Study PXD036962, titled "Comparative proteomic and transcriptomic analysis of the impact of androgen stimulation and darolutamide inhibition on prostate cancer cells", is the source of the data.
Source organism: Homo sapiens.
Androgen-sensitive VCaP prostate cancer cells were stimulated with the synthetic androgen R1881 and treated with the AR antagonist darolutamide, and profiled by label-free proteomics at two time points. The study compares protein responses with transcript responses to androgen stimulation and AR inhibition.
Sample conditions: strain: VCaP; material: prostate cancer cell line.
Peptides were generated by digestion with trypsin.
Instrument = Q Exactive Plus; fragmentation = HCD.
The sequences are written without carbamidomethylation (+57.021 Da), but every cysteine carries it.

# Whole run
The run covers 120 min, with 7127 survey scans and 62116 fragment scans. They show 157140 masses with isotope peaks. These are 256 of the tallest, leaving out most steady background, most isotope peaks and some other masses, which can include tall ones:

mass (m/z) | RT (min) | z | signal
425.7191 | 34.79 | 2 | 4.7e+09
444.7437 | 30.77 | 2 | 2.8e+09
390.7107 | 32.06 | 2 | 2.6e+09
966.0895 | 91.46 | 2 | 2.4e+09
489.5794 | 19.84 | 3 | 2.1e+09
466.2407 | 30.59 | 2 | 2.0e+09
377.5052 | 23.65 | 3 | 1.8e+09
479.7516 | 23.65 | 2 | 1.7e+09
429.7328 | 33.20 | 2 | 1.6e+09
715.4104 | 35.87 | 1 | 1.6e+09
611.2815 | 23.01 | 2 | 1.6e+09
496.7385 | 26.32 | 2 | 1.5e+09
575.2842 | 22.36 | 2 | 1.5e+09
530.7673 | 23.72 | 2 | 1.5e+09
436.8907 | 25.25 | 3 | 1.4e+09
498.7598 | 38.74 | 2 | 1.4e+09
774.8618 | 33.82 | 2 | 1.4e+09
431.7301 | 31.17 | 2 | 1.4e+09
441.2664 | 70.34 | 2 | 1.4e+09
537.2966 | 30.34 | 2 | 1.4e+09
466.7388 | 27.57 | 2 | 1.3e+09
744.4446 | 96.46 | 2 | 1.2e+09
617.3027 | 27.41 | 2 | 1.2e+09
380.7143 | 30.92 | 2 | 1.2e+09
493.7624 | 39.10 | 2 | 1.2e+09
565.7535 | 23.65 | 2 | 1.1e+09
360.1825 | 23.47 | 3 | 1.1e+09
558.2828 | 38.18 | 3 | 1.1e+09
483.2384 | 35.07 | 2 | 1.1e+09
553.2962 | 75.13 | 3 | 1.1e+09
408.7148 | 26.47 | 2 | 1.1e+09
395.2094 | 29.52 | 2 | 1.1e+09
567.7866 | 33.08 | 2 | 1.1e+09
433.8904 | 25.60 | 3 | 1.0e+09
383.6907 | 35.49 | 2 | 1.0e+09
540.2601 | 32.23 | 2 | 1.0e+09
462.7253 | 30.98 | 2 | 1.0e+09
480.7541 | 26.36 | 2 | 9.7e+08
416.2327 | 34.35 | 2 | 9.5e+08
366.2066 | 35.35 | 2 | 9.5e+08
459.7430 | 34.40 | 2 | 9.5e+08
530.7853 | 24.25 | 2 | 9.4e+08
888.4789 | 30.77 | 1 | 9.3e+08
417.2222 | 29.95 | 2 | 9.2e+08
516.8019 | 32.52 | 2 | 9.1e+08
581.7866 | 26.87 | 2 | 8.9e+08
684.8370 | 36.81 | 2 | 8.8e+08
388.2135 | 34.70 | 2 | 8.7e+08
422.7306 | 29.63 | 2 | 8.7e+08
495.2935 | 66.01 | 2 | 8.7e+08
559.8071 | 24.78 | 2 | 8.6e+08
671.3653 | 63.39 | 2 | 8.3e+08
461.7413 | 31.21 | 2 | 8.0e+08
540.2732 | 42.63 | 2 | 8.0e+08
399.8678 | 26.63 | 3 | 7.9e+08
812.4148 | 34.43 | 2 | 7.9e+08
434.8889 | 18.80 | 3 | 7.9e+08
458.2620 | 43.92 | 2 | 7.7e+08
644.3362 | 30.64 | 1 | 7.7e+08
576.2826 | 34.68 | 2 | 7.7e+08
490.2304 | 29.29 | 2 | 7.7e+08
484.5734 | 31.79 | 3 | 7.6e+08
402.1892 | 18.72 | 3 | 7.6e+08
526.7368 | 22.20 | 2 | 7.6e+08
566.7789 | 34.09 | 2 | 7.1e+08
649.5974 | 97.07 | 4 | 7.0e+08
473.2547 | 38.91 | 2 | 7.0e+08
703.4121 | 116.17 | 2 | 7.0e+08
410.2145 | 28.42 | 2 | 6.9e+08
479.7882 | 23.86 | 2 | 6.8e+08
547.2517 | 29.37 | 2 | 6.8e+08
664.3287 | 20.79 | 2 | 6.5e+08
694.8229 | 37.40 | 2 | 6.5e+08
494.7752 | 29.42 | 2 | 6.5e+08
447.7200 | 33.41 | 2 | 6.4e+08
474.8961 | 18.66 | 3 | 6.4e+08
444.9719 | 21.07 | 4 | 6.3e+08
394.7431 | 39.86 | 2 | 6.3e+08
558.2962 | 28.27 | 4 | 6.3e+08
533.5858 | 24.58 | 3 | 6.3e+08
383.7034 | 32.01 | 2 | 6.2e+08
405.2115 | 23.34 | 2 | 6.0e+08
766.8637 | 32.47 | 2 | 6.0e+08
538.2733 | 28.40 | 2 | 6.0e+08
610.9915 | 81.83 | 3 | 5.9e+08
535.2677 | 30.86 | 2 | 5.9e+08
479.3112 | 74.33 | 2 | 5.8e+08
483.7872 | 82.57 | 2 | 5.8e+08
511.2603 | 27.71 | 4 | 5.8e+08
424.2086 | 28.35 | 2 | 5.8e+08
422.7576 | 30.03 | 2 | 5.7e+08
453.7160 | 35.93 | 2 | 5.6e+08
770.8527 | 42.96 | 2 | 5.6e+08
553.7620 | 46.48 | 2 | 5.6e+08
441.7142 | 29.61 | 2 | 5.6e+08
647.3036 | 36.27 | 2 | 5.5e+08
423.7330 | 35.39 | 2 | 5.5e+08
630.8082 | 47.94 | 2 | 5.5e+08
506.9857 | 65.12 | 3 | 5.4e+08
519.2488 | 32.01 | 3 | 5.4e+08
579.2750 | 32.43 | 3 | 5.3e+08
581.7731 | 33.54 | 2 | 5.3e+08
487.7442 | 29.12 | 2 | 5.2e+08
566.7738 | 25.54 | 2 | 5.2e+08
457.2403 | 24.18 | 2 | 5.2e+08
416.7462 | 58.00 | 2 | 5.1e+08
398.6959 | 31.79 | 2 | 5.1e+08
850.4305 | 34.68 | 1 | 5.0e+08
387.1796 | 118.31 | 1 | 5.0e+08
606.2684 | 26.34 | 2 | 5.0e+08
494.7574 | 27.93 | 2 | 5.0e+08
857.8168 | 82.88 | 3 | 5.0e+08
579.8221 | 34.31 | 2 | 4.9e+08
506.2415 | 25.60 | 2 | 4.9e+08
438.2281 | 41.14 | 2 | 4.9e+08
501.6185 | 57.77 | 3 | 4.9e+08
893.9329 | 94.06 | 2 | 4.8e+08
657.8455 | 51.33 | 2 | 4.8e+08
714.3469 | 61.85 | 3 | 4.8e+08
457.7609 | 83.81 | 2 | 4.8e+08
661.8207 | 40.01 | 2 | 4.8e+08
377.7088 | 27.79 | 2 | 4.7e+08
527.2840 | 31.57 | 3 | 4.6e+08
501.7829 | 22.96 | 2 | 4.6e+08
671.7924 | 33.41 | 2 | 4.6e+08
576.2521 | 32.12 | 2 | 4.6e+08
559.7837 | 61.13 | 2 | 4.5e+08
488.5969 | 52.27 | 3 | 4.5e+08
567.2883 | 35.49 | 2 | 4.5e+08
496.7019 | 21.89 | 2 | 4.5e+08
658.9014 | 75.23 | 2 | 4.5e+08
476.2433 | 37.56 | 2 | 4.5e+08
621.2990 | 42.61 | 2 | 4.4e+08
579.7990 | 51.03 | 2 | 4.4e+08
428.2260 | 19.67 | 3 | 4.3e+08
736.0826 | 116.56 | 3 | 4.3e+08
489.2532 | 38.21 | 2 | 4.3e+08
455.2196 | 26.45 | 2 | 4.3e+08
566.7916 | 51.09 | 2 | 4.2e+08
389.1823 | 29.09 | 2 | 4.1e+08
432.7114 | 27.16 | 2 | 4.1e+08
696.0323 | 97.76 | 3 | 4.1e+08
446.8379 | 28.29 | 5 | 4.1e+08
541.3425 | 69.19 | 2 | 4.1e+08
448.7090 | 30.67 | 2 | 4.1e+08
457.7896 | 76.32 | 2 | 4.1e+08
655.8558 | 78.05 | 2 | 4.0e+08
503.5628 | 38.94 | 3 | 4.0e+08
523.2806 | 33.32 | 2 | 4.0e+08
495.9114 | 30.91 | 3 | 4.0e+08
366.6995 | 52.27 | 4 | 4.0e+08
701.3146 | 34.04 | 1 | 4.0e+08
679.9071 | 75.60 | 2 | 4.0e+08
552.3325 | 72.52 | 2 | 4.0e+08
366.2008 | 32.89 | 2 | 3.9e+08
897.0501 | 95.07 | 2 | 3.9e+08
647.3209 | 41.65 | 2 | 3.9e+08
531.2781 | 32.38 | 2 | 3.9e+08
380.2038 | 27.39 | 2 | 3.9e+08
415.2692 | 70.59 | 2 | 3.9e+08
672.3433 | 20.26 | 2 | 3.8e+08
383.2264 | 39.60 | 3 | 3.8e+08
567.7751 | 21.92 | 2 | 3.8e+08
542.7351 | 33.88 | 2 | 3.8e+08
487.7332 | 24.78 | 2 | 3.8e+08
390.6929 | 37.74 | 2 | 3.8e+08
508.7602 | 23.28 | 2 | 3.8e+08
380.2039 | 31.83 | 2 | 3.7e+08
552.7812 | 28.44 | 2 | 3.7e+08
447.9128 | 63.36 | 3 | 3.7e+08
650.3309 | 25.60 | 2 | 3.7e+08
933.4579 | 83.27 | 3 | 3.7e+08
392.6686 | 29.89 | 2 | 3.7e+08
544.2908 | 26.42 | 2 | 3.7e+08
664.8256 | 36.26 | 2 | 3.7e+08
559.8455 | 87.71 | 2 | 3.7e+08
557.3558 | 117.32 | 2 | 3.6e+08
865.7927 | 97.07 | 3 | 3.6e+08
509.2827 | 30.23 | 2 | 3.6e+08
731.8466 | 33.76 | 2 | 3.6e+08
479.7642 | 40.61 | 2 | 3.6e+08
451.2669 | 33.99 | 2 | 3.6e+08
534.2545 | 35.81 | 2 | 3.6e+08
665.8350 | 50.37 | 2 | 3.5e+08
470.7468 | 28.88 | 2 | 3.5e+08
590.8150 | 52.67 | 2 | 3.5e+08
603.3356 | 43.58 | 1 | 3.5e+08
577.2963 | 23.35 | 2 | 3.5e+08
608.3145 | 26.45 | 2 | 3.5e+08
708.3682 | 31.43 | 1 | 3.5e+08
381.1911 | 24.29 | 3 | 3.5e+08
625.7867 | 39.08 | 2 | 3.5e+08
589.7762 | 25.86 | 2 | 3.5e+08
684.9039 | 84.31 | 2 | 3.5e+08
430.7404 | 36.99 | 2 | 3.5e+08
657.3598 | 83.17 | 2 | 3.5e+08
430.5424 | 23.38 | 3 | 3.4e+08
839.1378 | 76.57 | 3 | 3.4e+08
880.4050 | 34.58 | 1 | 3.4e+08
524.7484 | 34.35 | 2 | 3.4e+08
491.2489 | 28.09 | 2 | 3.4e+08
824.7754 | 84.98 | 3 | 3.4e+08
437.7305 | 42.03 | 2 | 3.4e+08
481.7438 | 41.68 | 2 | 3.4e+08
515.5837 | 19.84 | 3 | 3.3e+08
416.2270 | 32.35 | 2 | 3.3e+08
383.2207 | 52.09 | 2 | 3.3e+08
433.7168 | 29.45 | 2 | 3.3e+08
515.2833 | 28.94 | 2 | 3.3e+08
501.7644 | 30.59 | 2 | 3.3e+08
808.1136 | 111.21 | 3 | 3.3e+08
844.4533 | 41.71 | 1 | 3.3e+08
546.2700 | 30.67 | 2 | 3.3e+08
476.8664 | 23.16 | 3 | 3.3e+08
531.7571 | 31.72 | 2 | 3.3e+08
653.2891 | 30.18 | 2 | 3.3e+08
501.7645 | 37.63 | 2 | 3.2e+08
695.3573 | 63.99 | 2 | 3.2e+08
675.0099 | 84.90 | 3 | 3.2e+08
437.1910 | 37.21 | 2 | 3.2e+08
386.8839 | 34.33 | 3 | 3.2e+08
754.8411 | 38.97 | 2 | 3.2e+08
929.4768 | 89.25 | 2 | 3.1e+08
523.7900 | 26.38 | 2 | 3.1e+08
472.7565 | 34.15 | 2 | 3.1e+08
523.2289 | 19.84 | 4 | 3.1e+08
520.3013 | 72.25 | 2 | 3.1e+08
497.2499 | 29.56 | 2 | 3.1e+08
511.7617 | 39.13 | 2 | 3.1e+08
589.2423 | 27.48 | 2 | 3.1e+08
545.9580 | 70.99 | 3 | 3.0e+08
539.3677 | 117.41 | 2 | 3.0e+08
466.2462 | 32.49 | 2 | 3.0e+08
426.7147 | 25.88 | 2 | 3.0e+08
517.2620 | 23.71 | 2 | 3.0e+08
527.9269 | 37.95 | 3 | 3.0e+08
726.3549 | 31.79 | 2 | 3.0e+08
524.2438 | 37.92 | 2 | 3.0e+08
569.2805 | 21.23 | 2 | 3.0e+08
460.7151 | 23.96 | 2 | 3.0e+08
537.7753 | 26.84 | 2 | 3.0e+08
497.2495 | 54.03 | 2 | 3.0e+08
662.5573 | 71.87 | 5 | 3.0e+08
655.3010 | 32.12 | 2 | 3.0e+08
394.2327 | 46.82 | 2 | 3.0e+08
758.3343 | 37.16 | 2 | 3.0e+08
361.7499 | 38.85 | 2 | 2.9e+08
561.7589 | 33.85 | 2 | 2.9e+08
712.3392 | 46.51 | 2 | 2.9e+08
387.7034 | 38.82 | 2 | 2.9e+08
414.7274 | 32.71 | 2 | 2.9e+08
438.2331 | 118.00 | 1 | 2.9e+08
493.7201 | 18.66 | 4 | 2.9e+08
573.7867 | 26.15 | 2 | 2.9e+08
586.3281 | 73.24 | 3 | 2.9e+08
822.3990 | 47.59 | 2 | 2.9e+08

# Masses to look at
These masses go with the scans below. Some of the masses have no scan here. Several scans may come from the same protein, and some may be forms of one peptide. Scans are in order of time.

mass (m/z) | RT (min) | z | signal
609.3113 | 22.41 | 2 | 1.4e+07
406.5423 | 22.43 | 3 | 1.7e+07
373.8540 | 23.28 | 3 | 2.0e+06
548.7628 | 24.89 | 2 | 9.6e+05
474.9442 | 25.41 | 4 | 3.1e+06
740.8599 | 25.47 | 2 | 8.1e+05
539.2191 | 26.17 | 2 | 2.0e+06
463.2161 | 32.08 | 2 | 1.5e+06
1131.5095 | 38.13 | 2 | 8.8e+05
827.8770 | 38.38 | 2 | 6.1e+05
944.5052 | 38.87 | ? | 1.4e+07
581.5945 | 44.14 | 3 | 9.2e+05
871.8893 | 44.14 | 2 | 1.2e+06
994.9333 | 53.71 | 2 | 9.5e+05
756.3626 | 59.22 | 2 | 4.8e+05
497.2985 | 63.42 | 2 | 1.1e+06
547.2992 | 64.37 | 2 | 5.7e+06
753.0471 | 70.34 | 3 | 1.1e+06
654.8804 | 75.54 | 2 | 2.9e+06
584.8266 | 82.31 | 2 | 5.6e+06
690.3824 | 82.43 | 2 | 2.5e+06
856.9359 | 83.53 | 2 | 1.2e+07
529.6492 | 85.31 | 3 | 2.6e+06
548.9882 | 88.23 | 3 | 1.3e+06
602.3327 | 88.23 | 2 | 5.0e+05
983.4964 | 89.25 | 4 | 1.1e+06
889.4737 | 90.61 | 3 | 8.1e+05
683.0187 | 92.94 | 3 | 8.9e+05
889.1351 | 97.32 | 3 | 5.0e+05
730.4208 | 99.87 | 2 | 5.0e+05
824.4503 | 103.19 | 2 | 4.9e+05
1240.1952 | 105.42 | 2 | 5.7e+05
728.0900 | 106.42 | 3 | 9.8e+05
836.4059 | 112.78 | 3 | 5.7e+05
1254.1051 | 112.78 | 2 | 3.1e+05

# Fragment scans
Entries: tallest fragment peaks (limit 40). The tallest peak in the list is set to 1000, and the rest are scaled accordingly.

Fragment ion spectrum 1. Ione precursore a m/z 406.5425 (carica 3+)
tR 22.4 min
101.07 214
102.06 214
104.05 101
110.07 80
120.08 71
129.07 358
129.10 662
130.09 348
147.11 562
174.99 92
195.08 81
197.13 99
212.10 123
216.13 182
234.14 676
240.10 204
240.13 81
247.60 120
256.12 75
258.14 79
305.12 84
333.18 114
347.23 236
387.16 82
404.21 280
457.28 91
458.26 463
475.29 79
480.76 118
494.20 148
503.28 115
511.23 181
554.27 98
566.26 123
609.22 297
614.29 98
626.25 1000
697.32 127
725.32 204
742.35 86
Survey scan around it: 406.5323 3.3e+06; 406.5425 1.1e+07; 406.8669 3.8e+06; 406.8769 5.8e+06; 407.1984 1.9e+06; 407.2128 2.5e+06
ID: EQDRDVQLSK (very high, 99%)
Ions assigned:
* 101.07 = imm Q
* 102.06 = a1
* 129.10 = y1-H2O
* 130.09 = y1-NH3
* 147.11 = y1
* 216.13 = y2-H2O
* 234.14 = y2
* 240.10 = b2-H2O
* 256.12 = b4-H2O^2+
* 347.23 = y3
* 387.16 = int(DRD)
* 457.28 = y4-H2O
* 458.26 = y4-NH3
* 475.29 = y4
* 480.76 = y8^2+
* 511.23 = b4-H2O
* 626.25 = b5-H2O
* 725.32 = b6-H2O

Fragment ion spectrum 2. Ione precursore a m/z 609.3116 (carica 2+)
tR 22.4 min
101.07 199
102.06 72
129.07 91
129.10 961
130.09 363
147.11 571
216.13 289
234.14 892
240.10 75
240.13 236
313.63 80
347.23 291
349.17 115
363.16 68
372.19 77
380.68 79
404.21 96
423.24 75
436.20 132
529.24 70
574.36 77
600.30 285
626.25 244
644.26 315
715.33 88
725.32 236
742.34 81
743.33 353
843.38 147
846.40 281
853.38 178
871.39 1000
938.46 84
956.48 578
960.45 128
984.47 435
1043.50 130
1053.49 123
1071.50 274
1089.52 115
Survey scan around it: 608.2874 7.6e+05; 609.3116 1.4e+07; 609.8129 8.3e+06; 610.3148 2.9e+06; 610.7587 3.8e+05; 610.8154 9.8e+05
Same neutral mass as scan 1, at another charge and at about the same time. Shared peaks include scan 1's y1, y2 and y3.
ID: EQDRDVQLSK (very high, 99%)
Ions assigned:
* 101.07 = imm Q
* 102.06 = a1
* 129.10 = y1-H2O
* 130.09 = y1-NH3
* 147.11 = y1
* 216.13 = y2-H2O
* 234.14 = y2
* 240.10 = b2-H2O
* 313.63 = b5-H2O^2+
* 347.23 = y3
* 363.16 = b6-H2O^2+
* 423.24 = y7^2+
* 436.20 = b7^2+
* 529.24 = b4
* 574.36 = y5
* 600.30 = precursor-H2O^2+
* 626.25 = b5-H2O
* 644.26 = b5
* 715.33 = a6
* 725.32 = b6-H2O
* 743.33 = b6
* 853.38 = b7-H2O
* 871.39 = b7
* 956.48 = a8
* 984.47 = b8
* 1043.50 = a9
* 1053.49 = b9-H2O
* 1071.50 = b9

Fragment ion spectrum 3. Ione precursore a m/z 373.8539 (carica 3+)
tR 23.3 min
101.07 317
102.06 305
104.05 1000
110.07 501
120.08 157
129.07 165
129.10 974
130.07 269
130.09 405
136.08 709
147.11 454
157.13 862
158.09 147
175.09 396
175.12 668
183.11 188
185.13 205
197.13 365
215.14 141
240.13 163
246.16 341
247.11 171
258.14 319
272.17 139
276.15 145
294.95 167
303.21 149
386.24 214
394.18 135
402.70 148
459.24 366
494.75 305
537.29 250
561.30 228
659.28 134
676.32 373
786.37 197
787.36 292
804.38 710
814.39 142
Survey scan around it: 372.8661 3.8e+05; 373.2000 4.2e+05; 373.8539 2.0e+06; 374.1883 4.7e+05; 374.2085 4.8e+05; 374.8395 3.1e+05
ID: MALQDREEK (very high, 99%)
Ions assigned:
* 101.07 = imm Q
* 102.06 = imm E
* 104.05 = imm M
* 129.10 = y1-H2O
* 130.07 = y2-NH3^2+
* 130.09 = y1-NH3
* 147.11 = y1
* 157.13 = int(AL-CO)
* 175.09 = a2
* 185.13 = int(AL)
* 258.14 = y2-H2O
* 276.15 = y2
* 394.18 = y6-NH3^2+
* 402.70 = y6^2+
* 459.24 = y7^2+
* 494.75 = y8^2+
* 561.30 = y4
* 676.32 = y5
* 786.37 = y6-H2O
* 787.36 = y6-NH3
* 804.38 = y6

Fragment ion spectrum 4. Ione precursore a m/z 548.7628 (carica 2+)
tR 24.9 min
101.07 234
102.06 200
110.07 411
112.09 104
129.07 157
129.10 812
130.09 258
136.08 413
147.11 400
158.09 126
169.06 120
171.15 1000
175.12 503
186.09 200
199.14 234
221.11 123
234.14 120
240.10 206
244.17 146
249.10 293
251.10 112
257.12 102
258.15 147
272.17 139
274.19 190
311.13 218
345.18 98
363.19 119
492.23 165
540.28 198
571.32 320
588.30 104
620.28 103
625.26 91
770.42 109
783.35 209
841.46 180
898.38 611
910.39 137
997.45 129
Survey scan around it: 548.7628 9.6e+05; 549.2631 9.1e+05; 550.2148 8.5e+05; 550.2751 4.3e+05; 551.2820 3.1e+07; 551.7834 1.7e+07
ID: VVDYQEESK (very high, 99%)
Ions assigned:
* 101.07 = imm Q
* 102.06 = imm E
* 129.10 = y1-H2O
* 130.09 = y1-NH3
* 136.08 = imm Y
* 147.11 = y1
* 171.15 = a2
* 199.14 = b2
* 234.14 = y2
* 345.18 = y3-H2O
* 363.19 = y3
* 492.23 = y4
* 620.28 = y5
* 783.35 = y6
* 898.38 = y7
* 997.45 = y8

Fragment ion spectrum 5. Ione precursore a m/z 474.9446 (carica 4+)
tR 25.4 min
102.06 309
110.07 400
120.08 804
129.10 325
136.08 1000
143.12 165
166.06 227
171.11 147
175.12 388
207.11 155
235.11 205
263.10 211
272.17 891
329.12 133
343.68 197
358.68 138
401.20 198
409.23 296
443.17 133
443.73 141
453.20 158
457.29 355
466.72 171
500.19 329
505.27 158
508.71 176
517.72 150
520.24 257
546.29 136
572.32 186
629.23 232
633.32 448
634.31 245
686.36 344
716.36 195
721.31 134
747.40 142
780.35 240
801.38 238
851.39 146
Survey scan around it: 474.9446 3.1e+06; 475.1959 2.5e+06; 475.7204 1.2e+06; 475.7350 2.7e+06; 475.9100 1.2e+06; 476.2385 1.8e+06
ID: (fo)-HYNGEAYEDDEHHPR (high, 85%); alternatively none of these (very low, 15%)
Ions assigned:
* 102.06 = imm E
* 110.07 = imm H
* 136.08 = imm Y
* 166.06 = b1
* 175.12 = y1
* 207.11 = int(AY-CO)
* 235.11 = int(AY)
* 272.17 = y2
* 329.12 = b2
* 409.23 = y3
* 443.17 = b3
* 453.20 = y7^2+
* 500.19 = b4
* 508.71 = y8-H2O^2+
* 517.72 = y8^2+
* 546.29 = y4
* 629.23 = b5

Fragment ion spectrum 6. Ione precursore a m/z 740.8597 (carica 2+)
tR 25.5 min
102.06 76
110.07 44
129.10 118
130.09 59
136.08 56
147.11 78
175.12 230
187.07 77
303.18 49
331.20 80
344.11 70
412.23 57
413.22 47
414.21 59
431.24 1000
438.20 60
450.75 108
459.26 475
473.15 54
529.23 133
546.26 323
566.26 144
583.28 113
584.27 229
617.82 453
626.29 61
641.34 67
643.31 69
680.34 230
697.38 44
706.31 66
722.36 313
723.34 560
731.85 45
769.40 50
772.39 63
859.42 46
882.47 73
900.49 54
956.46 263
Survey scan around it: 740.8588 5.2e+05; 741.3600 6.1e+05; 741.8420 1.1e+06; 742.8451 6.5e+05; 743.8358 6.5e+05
ID: not identified

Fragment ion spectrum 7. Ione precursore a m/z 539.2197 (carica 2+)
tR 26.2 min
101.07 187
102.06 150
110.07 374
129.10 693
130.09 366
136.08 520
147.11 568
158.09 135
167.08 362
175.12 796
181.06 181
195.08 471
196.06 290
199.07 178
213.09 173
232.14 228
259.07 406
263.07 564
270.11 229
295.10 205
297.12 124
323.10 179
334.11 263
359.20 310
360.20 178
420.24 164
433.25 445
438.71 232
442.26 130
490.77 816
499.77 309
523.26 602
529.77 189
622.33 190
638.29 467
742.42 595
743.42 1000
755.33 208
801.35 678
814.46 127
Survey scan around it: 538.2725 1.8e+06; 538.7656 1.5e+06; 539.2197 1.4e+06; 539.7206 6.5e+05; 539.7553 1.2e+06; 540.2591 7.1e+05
ID: EM(ox)YDYQGR (very high, 99%)
Ions assigned:
* 101.07 = imm Q
* 102.06 = a1
* 136.08 = imm Y
* 158.09 = y1-NH3
* 175.12 = y1
* 213.09 = b2-CH4SO
* 232.14 = y2
* 259.07 = b2-H2O
* 360.20 = y3
* 523.26 = y4
* 638.29 = y5
* 801.35 = y6

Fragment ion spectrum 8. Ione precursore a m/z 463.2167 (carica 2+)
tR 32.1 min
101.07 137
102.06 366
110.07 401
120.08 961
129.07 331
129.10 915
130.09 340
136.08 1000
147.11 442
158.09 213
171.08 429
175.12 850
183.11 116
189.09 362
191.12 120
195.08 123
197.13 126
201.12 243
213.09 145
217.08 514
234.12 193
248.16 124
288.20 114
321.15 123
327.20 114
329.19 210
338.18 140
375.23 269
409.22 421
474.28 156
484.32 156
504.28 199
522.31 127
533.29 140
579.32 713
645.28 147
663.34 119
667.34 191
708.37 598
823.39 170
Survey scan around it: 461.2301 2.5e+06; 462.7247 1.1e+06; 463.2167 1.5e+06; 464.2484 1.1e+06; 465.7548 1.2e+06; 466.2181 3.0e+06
ID: EEYESLR (very high, 99%)
Ions assigned:
* 102.06 = a1
* 136.08 = imm Y
* 158.09 = y1-NH3
* 175.12 = y1
* 288.20 = y2
* 375.23 = y3
* 504.28 = y4
* 667.34 = y5

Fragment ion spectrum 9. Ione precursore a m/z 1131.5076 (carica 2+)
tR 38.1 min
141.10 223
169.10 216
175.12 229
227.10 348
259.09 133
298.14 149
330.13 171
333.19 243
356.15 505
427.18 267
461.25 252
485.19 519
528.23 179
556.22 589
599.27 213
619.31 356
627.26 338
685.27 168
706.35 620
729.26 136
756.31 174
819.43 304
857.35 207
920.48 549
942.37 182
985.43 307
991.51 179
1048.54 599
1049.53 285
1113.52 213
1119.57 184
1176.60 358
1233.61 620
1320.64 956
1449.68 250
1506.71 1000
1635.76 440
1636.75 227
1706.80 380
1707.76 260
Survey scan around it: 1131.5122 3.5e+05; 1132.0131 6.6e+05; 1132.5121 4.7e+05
ID: APEEEAEGESGGAGATLSSAQSAR (very high, 99%)
Ions assigned:
* 141.10 = a2
* 169.10 = b2
* 175.12 = y1
* 227.10 = int(PE)
* 259.09 = int(EE)
* 298.14 = b3
* 330.13 = int(EEA)
* 333.19 = y3
* 356.15 = int(PEE)
* 427.18 = b4
* 461.25 = y4
* 485.19 = int(PEEE)
* 528.23 = a5
* 556.22 = b5
* 599.27 = a6
* 619.31 = y6
* 627.26 = b6
* 685.27 = int(PEEEAE)
* 706.35 = y7
* 756.31 = b7
* 819.43 = y8
* 920.48 = y9
* 942.37 = b9
* 991.51 = y10
* 1048.54 = y11
* 1119.57 = y12
* 1176.60 = y13
* 1233.61 = y14
* 1320.64 = y15
* 1449.68 = y16
* 1506.71 = y17
* 1635.76 = y18
* 1706.80 = y19

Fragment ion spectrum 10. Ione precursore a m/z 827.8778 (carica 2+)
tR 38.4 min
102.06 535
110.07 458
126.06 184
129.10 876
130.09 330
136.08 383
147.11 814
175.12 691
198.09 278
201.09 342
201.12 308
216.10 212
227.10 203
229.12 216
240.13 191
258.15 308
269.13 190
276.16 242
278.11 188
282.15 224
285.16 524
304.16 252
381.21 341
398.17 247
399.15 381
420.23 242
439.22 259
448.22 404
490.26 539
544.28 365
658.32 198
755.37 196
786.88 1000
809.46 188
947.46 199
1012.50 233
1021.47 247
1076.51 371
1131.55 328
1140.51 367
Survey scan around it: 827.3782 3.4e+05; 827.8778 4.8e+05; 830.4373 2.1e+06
ID: QSAEVENM(ox)M(ox)ISVER (high, 90%)
Ions assigned:
* 102.06 = imm E
* 175.12 = y1
* 198.09 = b2-H2O
* 216.10 = b2
* 269.13 = b3-H2O
* 304.16 = y2
* 398.17 = b4-H2O
* 399.15 = b4-NH3
* 490.26 = y4
* 947.46 = y8-CH4SO
* 1076.51 = y9-CH4SO
* 1140.51 = y9

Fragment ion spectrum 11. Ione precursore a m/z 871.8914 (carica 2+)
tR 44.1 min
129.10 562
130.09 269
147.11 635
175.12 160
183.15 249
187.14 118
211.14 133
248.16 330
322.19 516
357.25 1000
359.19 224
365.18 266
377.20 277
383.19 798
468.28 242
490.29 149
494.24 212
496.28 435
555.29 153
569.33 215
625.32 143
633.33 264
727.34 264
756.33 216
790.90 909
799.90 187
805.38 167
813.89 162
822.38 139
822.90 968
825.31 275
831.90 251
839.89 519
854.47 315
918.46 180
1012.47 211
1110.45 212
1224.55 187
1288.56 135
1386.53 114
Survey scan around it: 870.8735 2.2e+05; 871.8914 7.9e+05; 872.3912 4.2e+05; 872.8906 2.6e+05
ID: TLDRS(ph)GDLGDM(ox)EPLK (moderate, 75%); alternatively T(ph)LDRSGDLGDM(ox)EPLK (very low, 10%); alternatively none of these (very low, 15%)
Ions assigned under the best match:
* 129.10 = y1-H2O
* 130.09 = y1-NH3
* 147.11 = y1
* 183.15 = int(PL-CO)
* 187.14 = a2
* 211.14 = int(PL)
* 357.25 = y3
* 468.28 = y4-H2O
* 555.29 = b5-H3PO4
* 569.33 = y5-CH4SO
* 633.33 = y5
* 727.34 = b7-H3PO4
* 805.38 = y7
* 822.90 = precursor-H3PO4^2+
* 825.31 = b7
* 839.89 = precursor-CH4SO^2+
* 854.47 = y8-CH4SO
* 918.46 = y8
* 1012.47 = b10-H3PO4
* 1110.45 = b10
* 1288.56 = b12-H3PO4
* 1386.53 = b12

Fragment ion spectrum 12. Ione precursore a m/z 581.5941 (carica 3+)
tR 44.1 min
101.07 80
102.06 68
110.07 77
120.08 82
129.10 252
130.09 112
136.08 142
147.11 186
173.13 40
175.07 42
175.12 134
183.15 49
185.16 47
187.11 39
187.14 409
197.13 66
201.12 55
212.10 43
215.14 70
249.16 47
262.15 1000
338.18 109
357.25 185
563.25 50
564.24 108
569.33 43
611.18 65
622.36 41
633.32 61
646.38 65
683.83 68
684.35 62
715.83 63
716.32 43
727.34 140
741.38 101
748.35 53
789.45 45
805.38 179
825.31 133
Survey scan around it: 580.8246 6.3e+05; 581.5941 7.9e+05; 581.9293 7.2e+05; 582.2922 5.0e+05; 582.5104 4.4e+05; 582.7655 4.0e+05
ID: TLDRS(ph)GDLGDM(ox)EPLK (high, 90%)
Ions assigned:
* 102.06 = imm E
* 129.10 = y1-H2O
* 130.09 = y1-NH3
* 147.11 = y1
* 187.14 = a2
* 197.13 = b2-H2O
* 215.14 = b2
* 357.25 = y3
* 569.33 = y5-CH4SO
* 633.32 = y5
* 715.83 = y13-H3PO4^2+
* 727.34 = b7-H3PO4
* 741.38 = y7-CH4SO
* 748.35 = y6
* 805.38 = y7
* 825.31 = b7

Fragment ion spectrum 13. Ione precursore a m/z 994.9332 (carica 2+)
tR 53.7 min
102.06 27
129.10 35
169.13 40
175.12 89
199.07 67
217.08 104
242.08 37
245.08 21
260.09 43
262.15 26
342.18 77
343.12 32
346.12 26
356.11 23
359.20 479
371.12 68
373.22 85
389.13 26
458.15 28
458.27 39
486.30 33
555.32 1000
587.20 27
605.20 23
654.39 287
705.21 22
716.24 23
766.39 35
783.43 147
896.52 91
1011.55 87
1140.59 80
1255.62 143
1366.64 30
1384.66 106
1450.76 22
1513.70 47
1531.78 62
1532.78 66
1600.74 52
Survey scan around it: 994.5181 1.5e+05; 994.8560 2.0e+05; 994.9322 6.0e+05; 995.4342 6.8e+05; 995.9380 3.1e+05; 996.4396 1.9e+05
ID: GDSESEEDEDLEVPVPSR (very high, 99%)
Ions assigned:
* 102.06 = imm E
* 175.12 = y1
* 199.07 = int(SE-H2O)
* 217.08 = int(SE)
* 242.08 = b3-H2O
* 245.08 = int(ED)
* 260.09 = b3
* 262.15 = y2
* 342.18 = y3-NH3
* 346.12 = int(ESE)
* 359.20 = y3
* 371.12 = b4-H2O
* 389.13 = b4
* 458.15 = b5-H2O
* 458.27 = y4
* 555.32 = y5
* 587.20 = b6-H2O
* 605.20 = b6
* 654.39 = y6
* 716.24 = b7-H2O
* 783.43 = y7
* 896.52 = y8
* 1011.55 = y9
* 1140.59 = y10
* 1255.62 = y11
* 1366.64 = y12-H2O
* 1384.66 = y12
* 1513.70 = y13
* 1600.74 = y14

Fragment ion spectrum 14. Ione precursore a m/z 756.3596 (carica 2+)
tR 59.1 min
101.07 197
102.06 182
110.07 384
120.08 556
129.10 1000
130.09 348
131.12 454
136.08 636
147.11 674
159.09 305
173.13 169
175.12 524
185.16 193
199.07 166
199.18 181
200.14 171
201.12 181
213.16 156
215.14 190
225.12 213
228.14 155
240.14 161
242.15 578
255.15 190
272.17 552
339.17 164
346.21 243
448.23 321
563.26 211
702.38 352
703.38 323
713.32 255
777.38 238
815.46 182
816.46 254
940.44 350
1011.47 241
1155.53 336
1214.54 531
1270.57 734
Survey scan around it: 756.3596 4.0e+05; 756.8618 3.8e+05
ID: LQDGSAYTIDWSR (very high, 99%)
Ions assigned:
* 101.07 = imm Q
* 136.08 = imm Y
* 159.09 = imm W
* 175.12 = y1
* 225.12 = b2-NH3
* 242.15 = b2
* 339.17 = b3-H2O
* 448.23 = y3
* 563.26 = y4
* 777.38 = y6
* 940.44 = y7
* 1155.53 = y10
* 1270.57 = y11

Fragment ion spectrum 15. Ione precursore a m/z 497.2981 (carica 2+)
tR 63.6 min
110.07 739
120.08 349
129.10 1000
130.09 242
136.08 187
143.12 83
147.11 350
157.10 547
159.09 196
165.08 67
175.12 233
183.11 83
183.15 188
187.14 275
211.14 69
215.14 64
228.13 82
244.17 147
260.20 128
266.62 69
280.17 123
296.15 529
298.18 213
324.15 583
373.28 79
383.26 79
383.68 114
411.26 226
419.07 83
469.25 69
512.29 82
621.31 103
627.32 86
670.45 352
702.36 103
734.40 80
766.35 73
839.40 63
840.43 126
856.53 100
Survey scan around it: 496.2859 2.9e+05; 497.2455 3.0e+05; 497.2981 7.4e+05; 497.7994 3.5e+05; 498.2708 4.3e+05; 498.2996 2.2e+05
ID: HWPSILLK (very high, 99%)
Ions assigned:
* 110.07 = imm H
* 129.10 = y1-H2O
* 130.09 = y1-NH3
* 147.11 = y1
* 159.09 = imm W
* 260.20 = y2
* 280.17 = int(PSI-H2O)
* 296.15 = a2
* 298.18 = int(PSI)
* 324.15 = b2
* 373.28 = y3
* 411.26 = int(PSIL)
* 621.31 = b5
* 670.45 = y6
* 734.40 = b6
* 856.53 = y7

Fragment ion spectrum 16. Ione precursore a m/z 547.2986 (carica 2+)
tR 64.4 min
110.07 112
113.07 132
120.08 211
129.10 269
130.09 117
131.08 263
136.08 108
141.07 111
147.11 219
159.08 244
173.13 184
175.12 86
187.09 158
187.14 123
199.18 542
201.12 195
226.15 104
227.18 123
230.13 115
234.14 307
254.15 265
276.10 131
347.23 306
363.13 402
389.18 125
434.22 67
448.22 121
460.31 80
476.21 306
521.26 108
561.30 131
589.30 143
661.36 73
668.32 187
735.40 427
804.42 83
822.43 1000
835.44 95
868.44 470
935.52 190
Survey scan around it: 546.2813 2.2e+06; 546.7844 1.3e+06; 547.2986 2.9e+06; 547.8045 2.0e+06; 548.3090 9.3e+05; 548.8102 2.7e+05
ID: GTLSGW(diox)ILSK (high, 90%)
Ions assigned:
* 129.10 = y1-H2O
* 130.09 = y1-NH3
* 131.08 = a2
* 141.07 = b2-H2O
* 147.11 = y1
* 159.08 = b2
* 173.13 = int(LS-CO)
* 199.18 = int(IL-CO)
* 201.12 = int(LS)
* 227.18 = int(IL)
* 234.14 = y2
* 254.15 = b3-H2O
* 276.10 = int(GW(diox))
* 347.23 = y3
* 363.13 = int(SGW(diox))
* 389.18 = int(GW(diox)I)
* 460.31 = y4
* 476.21 = int(LSGW(diox))
* 661.36 = y5-NH3
* 735.40 = y6
* 804.42 = y7-H2O
* 822.43 = y7
* 935.52 = y8

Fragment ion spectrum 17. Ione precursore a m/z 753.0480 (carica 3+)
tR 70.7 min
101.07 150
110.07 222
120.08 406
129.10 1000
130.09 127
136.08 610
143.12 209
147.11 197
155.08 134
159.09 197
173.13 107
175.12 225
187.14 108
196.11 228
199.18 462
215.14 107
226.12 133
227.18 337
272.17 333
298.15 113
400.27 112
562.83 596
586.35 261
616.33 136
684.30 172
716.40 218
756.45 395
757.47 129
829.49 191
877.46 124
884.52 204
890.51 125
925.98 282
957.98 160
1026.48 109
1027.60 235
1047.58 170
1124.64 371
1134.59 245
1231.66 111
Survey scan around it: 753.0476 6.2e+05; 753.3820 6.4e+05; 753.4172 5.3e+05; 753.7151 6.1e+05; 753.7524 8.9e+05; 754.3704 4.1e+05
ID: (fo)-WKPPM(ox)IDNPSYQGIWKPR (high, 90%)
Ions assigned:
* 101.07 = imm Q
* 136.08 = imm Y
* 159.09 = imm W
* 175.12 = y1
* 272.17 = y2
* 400.27 = y3
* 586.35 = y4
* 616.33 = y10^2+
* 684.30 = int(PPM(ox)IDN)
* 756.45 = y6
* 884.52 = y7
* 925.98 = y16-CH4SO^2+
* 957.98 = y16^2+
* 1026.48 = b8
* 1047.58 = y8
* 1134.59 = y9
* 1231.66 = y10

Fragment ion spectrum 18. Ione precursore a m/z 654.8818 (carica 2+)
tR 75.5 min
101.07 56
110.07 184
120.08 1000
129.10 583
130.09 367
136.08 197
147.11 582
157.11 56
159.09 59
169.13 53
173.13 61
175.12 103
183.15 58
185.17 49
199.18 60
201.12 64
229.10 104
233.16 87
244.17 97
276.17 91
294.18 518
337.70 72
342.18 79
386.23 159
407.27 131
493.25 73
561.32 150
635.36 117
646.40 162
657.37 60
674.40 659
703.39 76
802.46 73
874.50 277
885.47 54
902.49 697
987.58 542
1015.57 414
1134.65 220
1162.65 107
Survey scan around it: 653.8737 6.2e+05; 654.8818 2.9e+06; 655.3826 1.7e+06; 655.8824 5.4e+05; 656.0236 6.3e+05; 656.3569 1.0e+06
ID: RQLYLPMLFK (very high, 99%)
Ions assigned:
* 101.07 = imm Q
* 120.08 = imm F
* 129.10 = y1-H2O
* 130.09 = y1-NH3
* 136.08 = imm Y
* 147.11 = y1
* 229.10 = int(PM)
* 276.17 = y2-H2O
* 294.18 = y2
* 337.70 = b5^2+
* 342.18 = int(LPM)
* 386.23 = b6^2+
* 407.27 = y3
* 561.32 = b4
* 635.36 = y5
* 646.40 = a5
* 657.37 = b5-NH3
* 674.40 = b5
* 874.50 = a7
* 885.47 = b7-NH3
* 902.49 = b7
* 987.58 = a8
* 1015.57 = b8
* 1134.65 = a9
* 1162.65 = b9

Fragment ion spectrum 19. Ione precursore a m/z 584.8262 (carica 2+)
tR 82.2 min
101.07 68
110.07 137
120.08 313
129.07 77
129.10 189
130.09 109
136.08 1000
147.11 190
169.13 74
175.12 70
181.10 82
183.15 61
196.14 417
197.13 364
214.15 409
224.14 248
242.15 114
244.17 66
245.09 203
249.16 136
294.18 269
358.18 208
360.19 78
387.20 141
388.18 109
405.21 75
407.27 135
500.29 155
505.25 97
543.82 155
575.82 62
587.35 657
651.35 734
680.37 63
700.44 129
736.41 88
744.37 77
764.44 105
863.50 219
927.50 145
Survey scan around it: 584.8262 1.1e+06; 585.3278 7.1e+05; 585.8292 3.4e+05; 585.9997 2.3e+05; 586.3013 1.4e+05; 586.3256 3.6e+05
Relative to scan 18, this peptide measures about 140.11 Da lighter. Recurring here: that scan's y1, y2 and y3.
ID: QLYLPM(ox)LFK (very high, 99%)
Ions assigned:
* 101.07 = a1
* 120.08 = imm F
* 129.10 = y1-H2O
* 130.09 = y1-NH3
* 136.08 = imm Y
* 147.11 = y1
* 214.15 = a2
* 224.14 = b2-H2O
* 242.15 = b2
* 245.09 = int(PM(ox))
* 294.18 = y2
* 358.18 = int(LPM(ox))
* 387.20 = b3-H2O
* 388.18 = b3-NH3
* 405.21 = b3
* 407.27 = y3
* 500.29 = b4-H2O
* 505.25 = int(PM(ox)LF)
* 575.82 = precursor-H2O^2+
* 587.35 = y5-CH4SO
* 651.35 = y5
* 700.44 = y6-CH4SO
* 744.37 = b6-H2O
* 764.44 = y6
* 863.50 = y7-CH4SO
* 927.50 = y7

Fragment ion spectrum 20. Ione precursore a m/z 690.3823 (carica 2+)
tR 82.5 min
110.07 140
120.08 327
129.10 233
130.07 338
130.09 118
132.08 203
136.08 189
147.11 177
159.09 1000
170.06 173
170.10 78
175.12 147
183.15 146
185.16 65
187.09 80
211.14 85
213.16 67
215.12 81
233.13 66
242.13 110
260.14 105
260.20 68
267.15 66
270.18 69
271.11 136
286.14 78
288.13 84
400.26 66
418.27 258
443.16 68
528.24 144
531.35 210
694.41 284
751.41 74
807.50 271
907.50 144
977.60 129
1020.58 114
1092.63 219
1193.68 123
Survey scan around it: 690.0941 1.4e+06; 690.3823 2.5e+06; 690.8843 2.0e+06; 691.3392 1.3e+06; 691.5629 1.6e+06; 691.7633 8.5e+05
ID: WTDGLLYLGTIK (very high, 99%)
Ions assigned:
* 129.10 = y1-H2O
* 130.09 = y1-NH3
* 136.08 = imm Y
* 147.11 = y1
* 159.09 = imm W
* 260.14 = a2
* 260.20 = y2
* 286.14 = int(DGL)
* 288.13 = b2
* 400.26 = y4-H2O
* 418.27 = y4
* 531.35 = y5
* 694.41 = y6
* 807.50 = y7
* 977.60 = y9
* 1092.63 = y10
* 1193.68 = y11

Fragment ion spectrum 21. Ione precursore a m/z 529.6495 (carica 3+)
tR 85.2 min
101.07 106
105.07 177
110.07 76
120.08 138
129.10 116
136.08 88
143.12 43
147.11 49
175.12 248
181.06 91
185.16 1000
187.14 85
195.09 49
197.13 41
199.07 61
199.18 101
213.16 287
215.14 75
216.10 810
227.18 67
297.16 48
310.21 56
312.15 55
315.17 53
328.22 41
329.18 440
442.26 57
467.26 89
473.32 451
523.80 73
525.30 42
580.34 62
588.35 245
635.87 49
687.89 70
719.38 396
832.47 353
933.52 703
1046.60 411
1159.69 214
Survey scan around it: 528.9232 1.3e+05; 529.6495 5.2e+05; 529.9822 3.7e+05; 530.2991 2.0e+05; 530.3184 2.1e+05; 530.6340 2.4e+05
ID: no confident match

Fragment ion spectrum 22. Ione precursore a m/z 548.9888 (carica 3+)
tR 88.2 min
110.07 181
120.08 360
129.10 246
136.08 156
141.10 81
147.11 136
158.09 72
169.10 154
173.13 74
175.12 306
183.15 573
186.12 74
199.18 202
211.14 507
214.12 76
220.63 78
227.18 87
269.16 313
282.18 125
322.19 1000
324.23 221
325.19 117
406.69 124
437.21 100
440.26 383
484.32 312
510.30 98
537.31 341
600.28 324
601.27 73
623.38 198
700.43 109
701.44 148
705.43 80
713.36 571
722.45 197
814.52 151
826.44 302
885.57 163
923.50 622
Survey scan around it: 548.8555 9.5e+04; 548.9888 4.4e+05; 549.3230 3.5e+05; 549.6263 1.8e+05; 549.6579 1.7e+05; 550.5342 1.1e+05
ID: GKNPLLVPLLYDFR (very high, 99%)
Ions assigned:
* 120.08 = imm F
* 136.08 = imm Y
* 158.09 = y1-NH3
* 169.10 = b2-NH3
* 175.12 = y1
* 183.15 = int(PL-CO)
* 186.12 = b2
* 199.18 = int(LL-CO)
* 211.14 = int(PL)
* 227.18 = int(LL)
* 322.19 = y2
* 324.23 = int(PLL)
* 325.19 = int(NPL)
* 437.21 = y3
* 510.30 = b5
* 600.28 = y4
* 623.38 = b6
* 705.43 = b7-NH3
* 713.36 = y5
* 722.45 = b7
* 826.44 = y6
* 923.50 = y7

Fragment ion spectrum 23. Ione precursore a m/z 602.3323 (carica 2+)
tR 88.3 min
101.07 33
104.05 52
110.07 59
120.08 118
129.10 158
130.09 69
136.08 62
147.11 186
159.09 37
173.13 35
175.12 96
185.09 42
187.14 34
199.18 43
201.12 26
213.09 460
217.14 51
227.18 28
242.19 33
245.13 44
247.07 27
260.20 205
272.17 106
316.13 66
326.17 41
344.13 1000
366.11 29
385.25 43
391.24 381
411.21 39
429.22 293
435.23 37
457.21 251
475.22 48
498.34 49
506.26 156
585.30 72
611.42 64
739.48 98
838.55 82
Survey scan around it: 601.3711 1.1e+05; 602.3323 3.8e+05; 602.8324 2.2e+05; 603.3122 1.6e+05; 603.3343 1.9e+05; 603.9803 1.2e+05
ID: M(ox)W(diox)VQLLIPR (low, 40%); alternatively none of these (low, 60%)
Ions assigned:
* 101.07 = imm Q
* 104.05 = imm M
* 159.09 = imm W
* 175.12 = y1
* 272.17 = y2
* 366.11 = b2
* 385.25 = y3
* 498.34 = y4
* 611.42 = y5
* 739.48 = y6
* 838.55 = y7

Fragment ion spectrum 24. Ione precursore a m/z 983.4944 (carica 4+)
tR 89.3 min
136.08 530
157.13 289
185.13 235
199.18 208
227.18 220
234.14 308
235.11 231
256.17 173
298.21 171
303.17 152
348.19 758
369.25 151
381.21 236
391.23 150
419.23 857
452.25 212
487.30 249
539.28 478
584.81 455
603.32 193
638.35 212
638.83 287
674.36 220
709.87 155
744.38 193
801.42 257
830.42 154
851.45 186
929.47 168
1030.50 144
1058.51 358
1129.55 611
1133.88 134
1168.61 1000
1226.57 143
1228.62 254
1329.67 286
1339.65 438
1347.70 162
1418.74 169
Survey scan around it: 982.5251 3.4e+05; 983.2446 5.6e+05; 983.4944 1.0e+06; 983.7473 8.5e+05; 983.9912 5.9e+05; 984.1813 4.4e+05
ID: ALYAIPGLDYVSHEDILPYTSTDQVPIQHELFER selected as M+1 (low, 55%); alternatively none of these (low, 45%)
Ions assigned:
* 136.08 = imm Y
* 157.13 = a2
* 185.13 = b2
* 348.19 = b3
* 391.23 = a4
* 419.23 = b4
* 584.81 = y9^2+
* 830.42 = y6
* 1030.50 = y17^2+
* 1168.61 = y9

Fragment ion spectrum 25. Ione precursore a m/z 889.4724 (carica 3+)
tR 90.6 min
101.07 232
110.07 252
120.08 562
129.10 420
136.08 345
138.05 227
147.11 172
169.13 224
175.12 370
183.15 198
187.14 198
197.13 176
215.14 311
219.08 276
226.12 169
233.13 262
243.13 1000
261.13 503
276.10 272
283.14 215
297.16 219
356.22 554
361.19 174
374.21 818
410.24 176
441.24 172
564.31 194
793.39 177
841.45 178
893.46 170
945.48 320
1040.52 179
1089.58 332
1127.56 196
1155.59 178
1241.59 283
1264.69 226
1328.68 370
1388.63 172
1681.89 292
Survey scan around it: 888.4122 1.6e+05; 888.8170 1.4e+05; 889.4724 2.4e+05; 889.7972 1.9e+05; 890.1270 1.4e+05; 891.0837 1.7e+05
ID: LELMPLETPQALPPM(ox)LVHGTFWK selected as M+2 (low, 55%); alternatively none of these (low, 45%)
Ions assigned:
* 101.07 = imm Q
* 110.07 = imm H
* 120.08 = imm F
* 129.10 = y1-H2O
* 147.11 = y1
* 215.14 = a2
* 243.13 = b2
* 297.16 = int(PQA)
* 356.22 = b3
* 410.24 = int(PQAL)
* 441.24 = int(PLET)
* 1089.58 = y19^2+
* 1264.69 = y11-CH4SO
* 1328.68 = y11

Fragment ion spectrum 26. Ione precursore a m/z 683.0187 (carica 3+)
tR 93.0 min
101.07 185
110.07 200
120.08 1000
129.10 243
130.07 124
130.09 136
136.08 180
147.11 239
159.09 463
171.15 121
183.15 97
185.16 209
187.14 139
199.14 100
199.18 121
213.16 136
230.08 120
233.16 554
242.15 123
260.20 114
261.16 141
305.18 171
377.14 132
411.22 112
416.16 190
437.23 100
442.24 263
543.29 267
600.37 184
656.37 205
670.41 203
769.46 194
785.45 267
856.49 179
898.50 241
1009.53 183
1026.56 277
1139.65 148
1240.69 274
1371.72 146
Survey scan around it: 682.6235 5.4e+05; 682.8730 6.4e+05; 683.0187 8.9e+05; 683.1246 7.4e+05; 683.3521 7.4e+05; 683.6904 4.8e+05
ID: IFDNWMTIQELLTHGTK (very high, 99%)
Ions assigned:
* 101.07 = imm Q
* 110.07 = imm H
* 120.08 = imm F
* 129.10 = y1-H2O
* 130.09 = y1-NH3
* 147.11 = y1
* 159.09 = imm W
* 230.08 = int(DN)
* 233.16 = a2
* 242.15 = int(IQ)
* 261.16 = b2
* 305.18 = y3
* 377.14 = int(FDN)
* 416.16 = int(DNW)
* 442.24 = y4
* 543.29 = y5
* 656.37 = y6
* 769.46 = y7
* 898.50 = y8
* 1009.53 = y9-NH3
* 1026.56 = y9
* 1139.65 = y10
* 1240.69 = y11
* 1371.72 = y12

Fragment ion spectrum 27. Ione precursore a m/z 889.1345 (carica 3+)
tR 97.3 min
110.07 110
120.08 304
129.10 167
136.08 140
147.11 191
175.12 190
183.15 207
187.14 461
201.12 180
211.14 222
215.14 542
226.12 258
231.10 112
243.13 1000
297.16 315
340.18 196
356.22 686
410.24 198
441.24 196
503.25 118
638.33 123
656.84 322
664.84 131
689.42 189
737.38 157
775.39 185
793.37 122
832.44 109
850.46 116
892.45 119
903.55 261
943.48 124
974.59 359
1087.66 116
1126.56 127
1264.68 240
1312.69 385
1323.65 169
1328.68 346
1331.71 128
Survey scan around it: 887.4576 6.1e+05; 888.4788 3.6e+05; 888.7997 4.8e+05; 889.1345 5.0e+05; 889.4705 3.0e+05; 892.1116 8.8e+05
ID: LELM(ox)PLETPQALPPMLVHGTFWK selected as M+1 (moderate, 80%); alternatively LELM(ox)PLETPQ(deam)ALPPMLVHGTFWK (very low, 10%)
Ions assigned under the best match:
* 110.07 = imm H
* 120.08 = imm F
* 129.10 = y1-H2O
* 147.11 = y1
* 183.15 = int(PL-CO)
* 211.14 = int(PL)
* 215.14 = a2
* 226.12 = int(PQ)
* 231.10 = int(ET)
* 243.13 = b2
* 297.16 = int(PQA)
* 340.18 = int(PLE)
* 356.22 = b3
* 410.24 = int(PQAL)
* 503.25 = b4
* 638.33 = y5
* 656.84 = y11^2+
* 775.39 = y6
* 943.48 = b8
* 1312.69 = y11

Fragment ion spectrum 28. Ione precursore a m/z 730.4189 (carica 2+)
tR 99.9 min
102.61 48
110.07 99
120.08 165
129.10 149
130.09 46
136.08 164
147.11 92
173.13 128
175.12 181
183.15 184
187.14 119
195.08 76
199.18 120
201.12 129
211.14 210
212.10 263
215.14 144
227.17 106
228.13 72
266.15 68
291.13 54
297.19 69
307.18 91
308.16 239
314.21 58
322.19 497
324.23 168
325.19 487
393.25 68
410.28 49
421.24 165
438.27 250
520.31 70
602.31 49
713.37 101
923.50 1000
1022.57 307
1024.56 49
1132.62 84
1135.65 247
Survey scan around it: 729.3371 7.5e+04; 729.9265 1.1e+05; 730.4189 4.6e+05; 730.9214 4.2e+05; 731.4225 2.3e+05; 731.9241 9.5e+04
Compared with scan 22, the neutral mass is about 185.12 Da lighter. The peaks in common include that scan's y1, y2 and y7. Shifted by that mass: that scan's b5 to 325.19 (b3 here), b6 to 438.27 (b4 here).
ID: NPLLVPLLYDFR (very high, 99%)
Ions assigned:
* 120.08 = imm F
* 136.08 = imm Y
* 175.12 = y1
* 183.15 = int(PL-CO)
* 195.08 = b2-NH3
* 199.18 = int(LL-CO)
* 211.14 = int(PL)
* 212.10 = b2
* 227.17 = int(LL)
* 297.19 = a3
* 307.18 = b3-H2O
* 308.16 = b3-NH3
* 322.19 = y2
* 324.23 = int(PLL)
* 325.19 = b3
* 410.28 = a4
* 421.24 = b4-NH3
* 438.27 = b4
* 520.31 = b5-NH3
* 923.50 = y7
* 1022.57 = y8
* 1135.65 = y9

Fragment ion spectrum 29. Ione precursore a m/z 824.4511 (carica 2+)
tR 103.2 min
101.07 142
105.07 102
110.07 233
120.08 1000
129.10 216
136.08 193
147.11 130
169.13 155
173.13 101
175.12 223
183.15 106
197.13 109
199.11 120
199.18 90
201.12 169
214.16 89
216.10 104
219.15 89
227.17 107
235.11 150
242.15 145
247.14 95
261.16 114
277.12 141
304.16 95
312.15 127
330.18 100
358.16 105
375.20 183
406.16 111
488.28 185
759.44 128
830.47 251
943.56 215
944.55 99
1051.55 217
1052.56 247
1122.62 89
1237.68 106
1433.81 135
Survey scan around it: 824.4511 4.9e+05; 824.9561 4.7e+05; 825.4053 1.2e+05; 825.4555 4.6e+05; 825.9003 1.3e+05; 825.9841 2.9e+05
ID: LSFEEVIASAILNNK (very high, 99%)
Ions assigned:
* 120.08 = imm F
* 129.10 = y1-H2O
* 147.11 = y1
* 173.13 = a2
* 201.12 = b2
* 261.16 = y2
* 330.18 = b3-H2O
* 358.16 = int(EEV)
* 375.20 = y3
* 406.16 = int(FEE)
* 488.28 = y4
* 759.44 = y7
* 830.47 = y8
* 943.56 = y9

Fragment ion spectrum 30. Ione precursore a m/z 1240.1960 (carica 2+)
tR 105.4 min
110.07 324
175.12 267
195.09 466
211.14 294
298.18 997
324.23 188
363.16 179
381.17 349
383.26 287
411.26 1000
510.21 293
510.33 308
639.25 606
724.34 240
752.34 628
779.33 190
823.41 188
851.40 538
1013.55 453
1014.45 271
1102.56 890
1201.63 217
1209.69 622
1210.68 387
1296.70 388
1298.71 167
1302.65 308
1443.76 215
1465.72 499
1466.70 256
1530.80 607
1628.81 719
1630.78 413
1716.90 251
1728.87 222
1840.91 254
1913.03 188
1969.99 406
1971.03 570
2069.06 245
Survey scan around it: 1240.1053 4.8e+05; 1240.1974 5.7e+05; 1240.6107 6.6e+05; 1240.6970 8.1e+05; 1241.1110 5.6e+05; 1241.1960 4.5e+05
ID: SPLLVGPVSVSFSPVPSLAEIVER (high, 90%)
Ions assigned:
* 175.12 = y1
* 298.18 = b3
* 324.23 = int(PLL)
* 383.26 = a4
* 411.26 = b4
* 510.33 = b5
* 1013.55 = y9
* 1209.69 = y11
* 1296.70 = y12
* 1443.76 = y13
* 1530.80 = y14
* 1716.90 = y16
* 1913.03 = y18

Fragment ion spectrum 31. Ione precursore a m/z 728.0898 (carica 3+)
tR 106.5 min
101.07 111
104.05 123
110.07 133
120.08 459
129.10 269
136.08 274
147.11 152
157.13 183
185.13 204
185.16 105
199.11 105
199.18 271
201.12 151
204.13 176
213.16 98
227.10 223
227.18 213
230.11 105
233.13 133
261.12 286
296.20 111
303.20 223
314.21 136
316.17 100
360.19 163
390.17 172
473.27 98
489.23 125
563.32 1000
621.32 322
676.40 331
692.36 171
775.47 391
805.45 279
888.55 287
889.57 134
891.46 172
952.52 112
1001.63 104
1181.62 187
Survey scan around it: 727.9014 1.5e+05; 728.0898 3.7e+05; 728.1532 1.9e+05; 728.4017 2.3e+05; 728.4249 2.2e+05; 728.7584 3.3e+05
ID: KTYIGEIFTQILVLPYVGK (very high, 99%)
Ions assigned:
* 101.07 = imm Q
* 120.08 = imm F
* 129.10 = y1-H2O
* 136.08 = imm Y
* 147.11 = y1
* 185.16 = int(LV-CO)
* 199.18 = int(IL-CO)
* 204.13 = y2
* 213.16 = int(LV)
* 227.18 = int(IL)
* 230.11 = int(TQ)
* 233.13 = int(PY-CO)
* 261.12 = int(PY)
* 303.20 = y3
* 360.19 = int(PYV)
* 473.27 = int(VLPY)
* 563.32 = b5
* 676.40 = y6
* 692.36 = b6
* 775.47 = y7
* 805.45 = b7
* 888.55 = y8
* 952.52 = b8
* 1001.63 = y9
* 1181.62 = b10

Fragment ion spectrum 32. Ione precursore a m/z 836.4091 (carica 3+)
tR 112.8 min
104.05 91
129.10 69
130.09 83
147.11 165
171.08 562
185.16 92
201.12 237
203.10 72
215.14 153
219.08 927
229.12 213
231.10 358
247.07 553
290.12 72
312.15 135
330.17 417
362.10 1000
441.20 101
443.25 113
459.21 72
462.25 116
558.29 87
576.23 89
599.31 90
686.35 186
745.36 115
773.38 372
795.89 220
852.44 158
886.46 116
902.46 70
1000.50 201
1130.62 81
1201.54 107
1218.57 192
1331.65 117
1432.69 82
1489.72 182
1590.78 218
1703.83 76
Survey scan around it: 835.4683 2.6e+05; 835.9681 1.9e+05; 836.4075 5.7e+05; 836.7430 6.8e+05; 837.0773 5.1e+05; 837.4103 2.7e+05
ID: DMDLTEVITGTLW(diox)NLSSHDSIK (high, 90%)
Ions assigned:
* 104.05 = imm M
* 129.10 = y1-H2O
* 130.09 = y1-NH3
* 147.11 = y1
* 201.12 = int(LS)
* 203.10 = int(TE-CO)
* 215.14 = int(LT)
* 219.08 = a2
* 229.12 = int(DL)
* 231.10 = int(TE)
* 247.07 = b2
* 312.15 = int(DLT-H2O)
* 330.17 = int(DLT)
* 362.10 = b3
* 443.25 = int(LTEV)
* 459.21 = int(DLTE)
* 462.25 = y4
* 576.23 = b5
* 599.31 = y5
* 686.35 = y6
* 745.36 = y13^2+
* 773.38 = y7
* 795.89 = y14^2+
* 852.44 = y15^2+
* 886.46 = y8
* 1000.50 = y9
* 1201.54 = y10-NH3
* 1218.57 = y10
* 1331.65 = y11
* 1432.69 = y12
* 1489.72 = y13
* 1590.78 = y14

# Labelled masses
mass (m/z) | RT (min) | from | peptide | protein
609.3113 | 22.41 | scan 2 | EQDRDVQLSK | TRPT1
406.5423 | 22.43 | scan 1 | EQDRDVQLSK | TRPT1
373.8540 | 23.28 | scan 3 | MALQDREEK | ATP11C
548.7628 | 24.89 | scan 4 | VVDYQEESK | ZNF292
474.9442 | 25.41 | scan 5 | (fo)-HYNGEAYEDDEHHPR | DNAJA1
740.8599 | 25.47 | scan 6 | unknown | -
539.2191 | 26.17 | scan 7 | EM(ox)YDYQGR | CDC40
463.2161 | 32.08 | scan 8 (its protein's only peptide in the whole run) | EEYESLR | RNF169 (rests on one peptide)
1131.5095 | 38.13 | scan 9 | APEEEAEGESGGAGATLSSAQSAR | PHF1
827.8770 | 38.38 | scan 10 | QSAEVENM(ox)M(ox)ISVER | ABCC4
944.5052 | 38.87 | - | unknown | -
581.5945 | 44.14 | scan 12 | TLDRS(ph)GDLGDM(ox)EPLK | CTNND1
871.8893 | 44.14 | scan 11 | TLDRS(ph)GDLGDM(ox)EPLK (site uncertain) | CTNND1
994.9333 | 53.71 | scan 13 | GDSESEEDEDLEVPVPSR | PRKAR2A
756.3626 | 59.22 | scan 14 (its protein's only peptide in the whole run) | LQDGSAYTIDWSR | LENG8 (rests on one peptide)
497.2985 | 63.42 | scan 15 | HWPSILLK | TRPT1
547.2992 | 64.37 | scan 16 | GTLSGW(diox)ILSK | CANX
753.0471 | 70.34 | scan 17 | (fo)-WKPPM(ox)IDNPSYQGIWKPR | CANX
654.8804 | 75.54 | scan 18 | RQLYLPMLFK | XPO1
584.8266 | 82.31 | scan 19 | QLYLPM(ox)LFK | XPO1
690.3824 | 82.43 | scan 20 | WTDGLLYLGTIK | PHF1 (or a close relative)
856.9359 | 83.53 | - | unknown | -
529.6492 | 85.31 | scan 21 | unknown | -
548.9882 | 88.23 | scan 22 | GKNPLLVPLLYDFR | SETDB1
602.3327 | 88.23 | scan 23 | M(ox)W(diox)VQLLIPR (only a guess) | PSME3, if the peptide is right
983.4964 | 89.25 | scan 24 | ALYAIPGLDYVSHEDILPYTSTDQVPIQHELFER selected as M+1 (uncertain) | POLDIP2, if the peptide is right
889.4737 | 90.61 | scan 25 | LELMPLETPQALPPM(ox)LVHGTFWK selected as M+2 (uncertain) | TRPT1, if the peptide is right
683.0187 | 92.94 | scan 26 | IFDNWMTIQELLTHGTK | PDZRN3
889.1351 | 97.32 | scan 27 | LELM(ox)PLETPQALPPMLVHGTFWK selected as M+1 (uncertain) | TRPT1
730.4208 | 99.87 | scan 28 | NPLLVPLLYDFR | SETDB1
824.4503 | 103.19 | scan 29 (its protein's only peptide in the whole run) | LSFEEVIASAILNNK | SPG11 (rests on one peptide)
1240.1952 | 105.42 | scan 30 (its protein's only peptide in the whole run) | SPLLVGPVSVSFSPVPSLAEIVER | B4GALT3 (rests on one peptide)
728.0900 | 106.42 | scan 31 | KTYIGEIFTQILVLPYVGK | SERPINB6
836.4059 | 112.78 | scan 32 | DMDLTEVITGTLW(diox)NLSSHDSIK | CTNND1
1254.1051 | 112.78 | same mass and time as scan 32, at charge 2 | DMDLTEVITGTLW(diox)NLSSHDSIK | CTNND1

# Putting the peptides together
- Scans 1, 2, 15 and 27: 3 peptides of tRNA 2'-phosphotransferase 1 (TRPT1, Q86TN4). These scans cover residues 24-33 and 113-143 of its 253 residues. Scan 25 may belong here too.
- Scans 9 and 20: 2 peptides of Isoform 1 of PHD finger protein 1 (PHF1, O43189-2). These scans cover residues 41-52 and 371-394 of its 457 residues. 1 of the peptides could also come from a close relative.
- Scans 11, 12 and 32: 2 peptides of Catenin delta-1 (CTNND1, O60716). These scans cover residues 465-486 and 916-930 of its 968 residues.
- Scans 16 and 17: 2 peptides of Calnexin (CANX, P27824). These scans cover residues 78-87 and 383-400 of its 592 residues.
- Scans 18 and 19: 2 peptides of Exportin-1 (XPO1, O14980). These scans cover residues 406-415 of its 1071 residues.
- Scans 22 and 28: 2 peptides of Histone-lysine N-methyltransferase SETDB1 (SETDB1, Q15047). These scans cover residues 596-609 of its 1291 residues.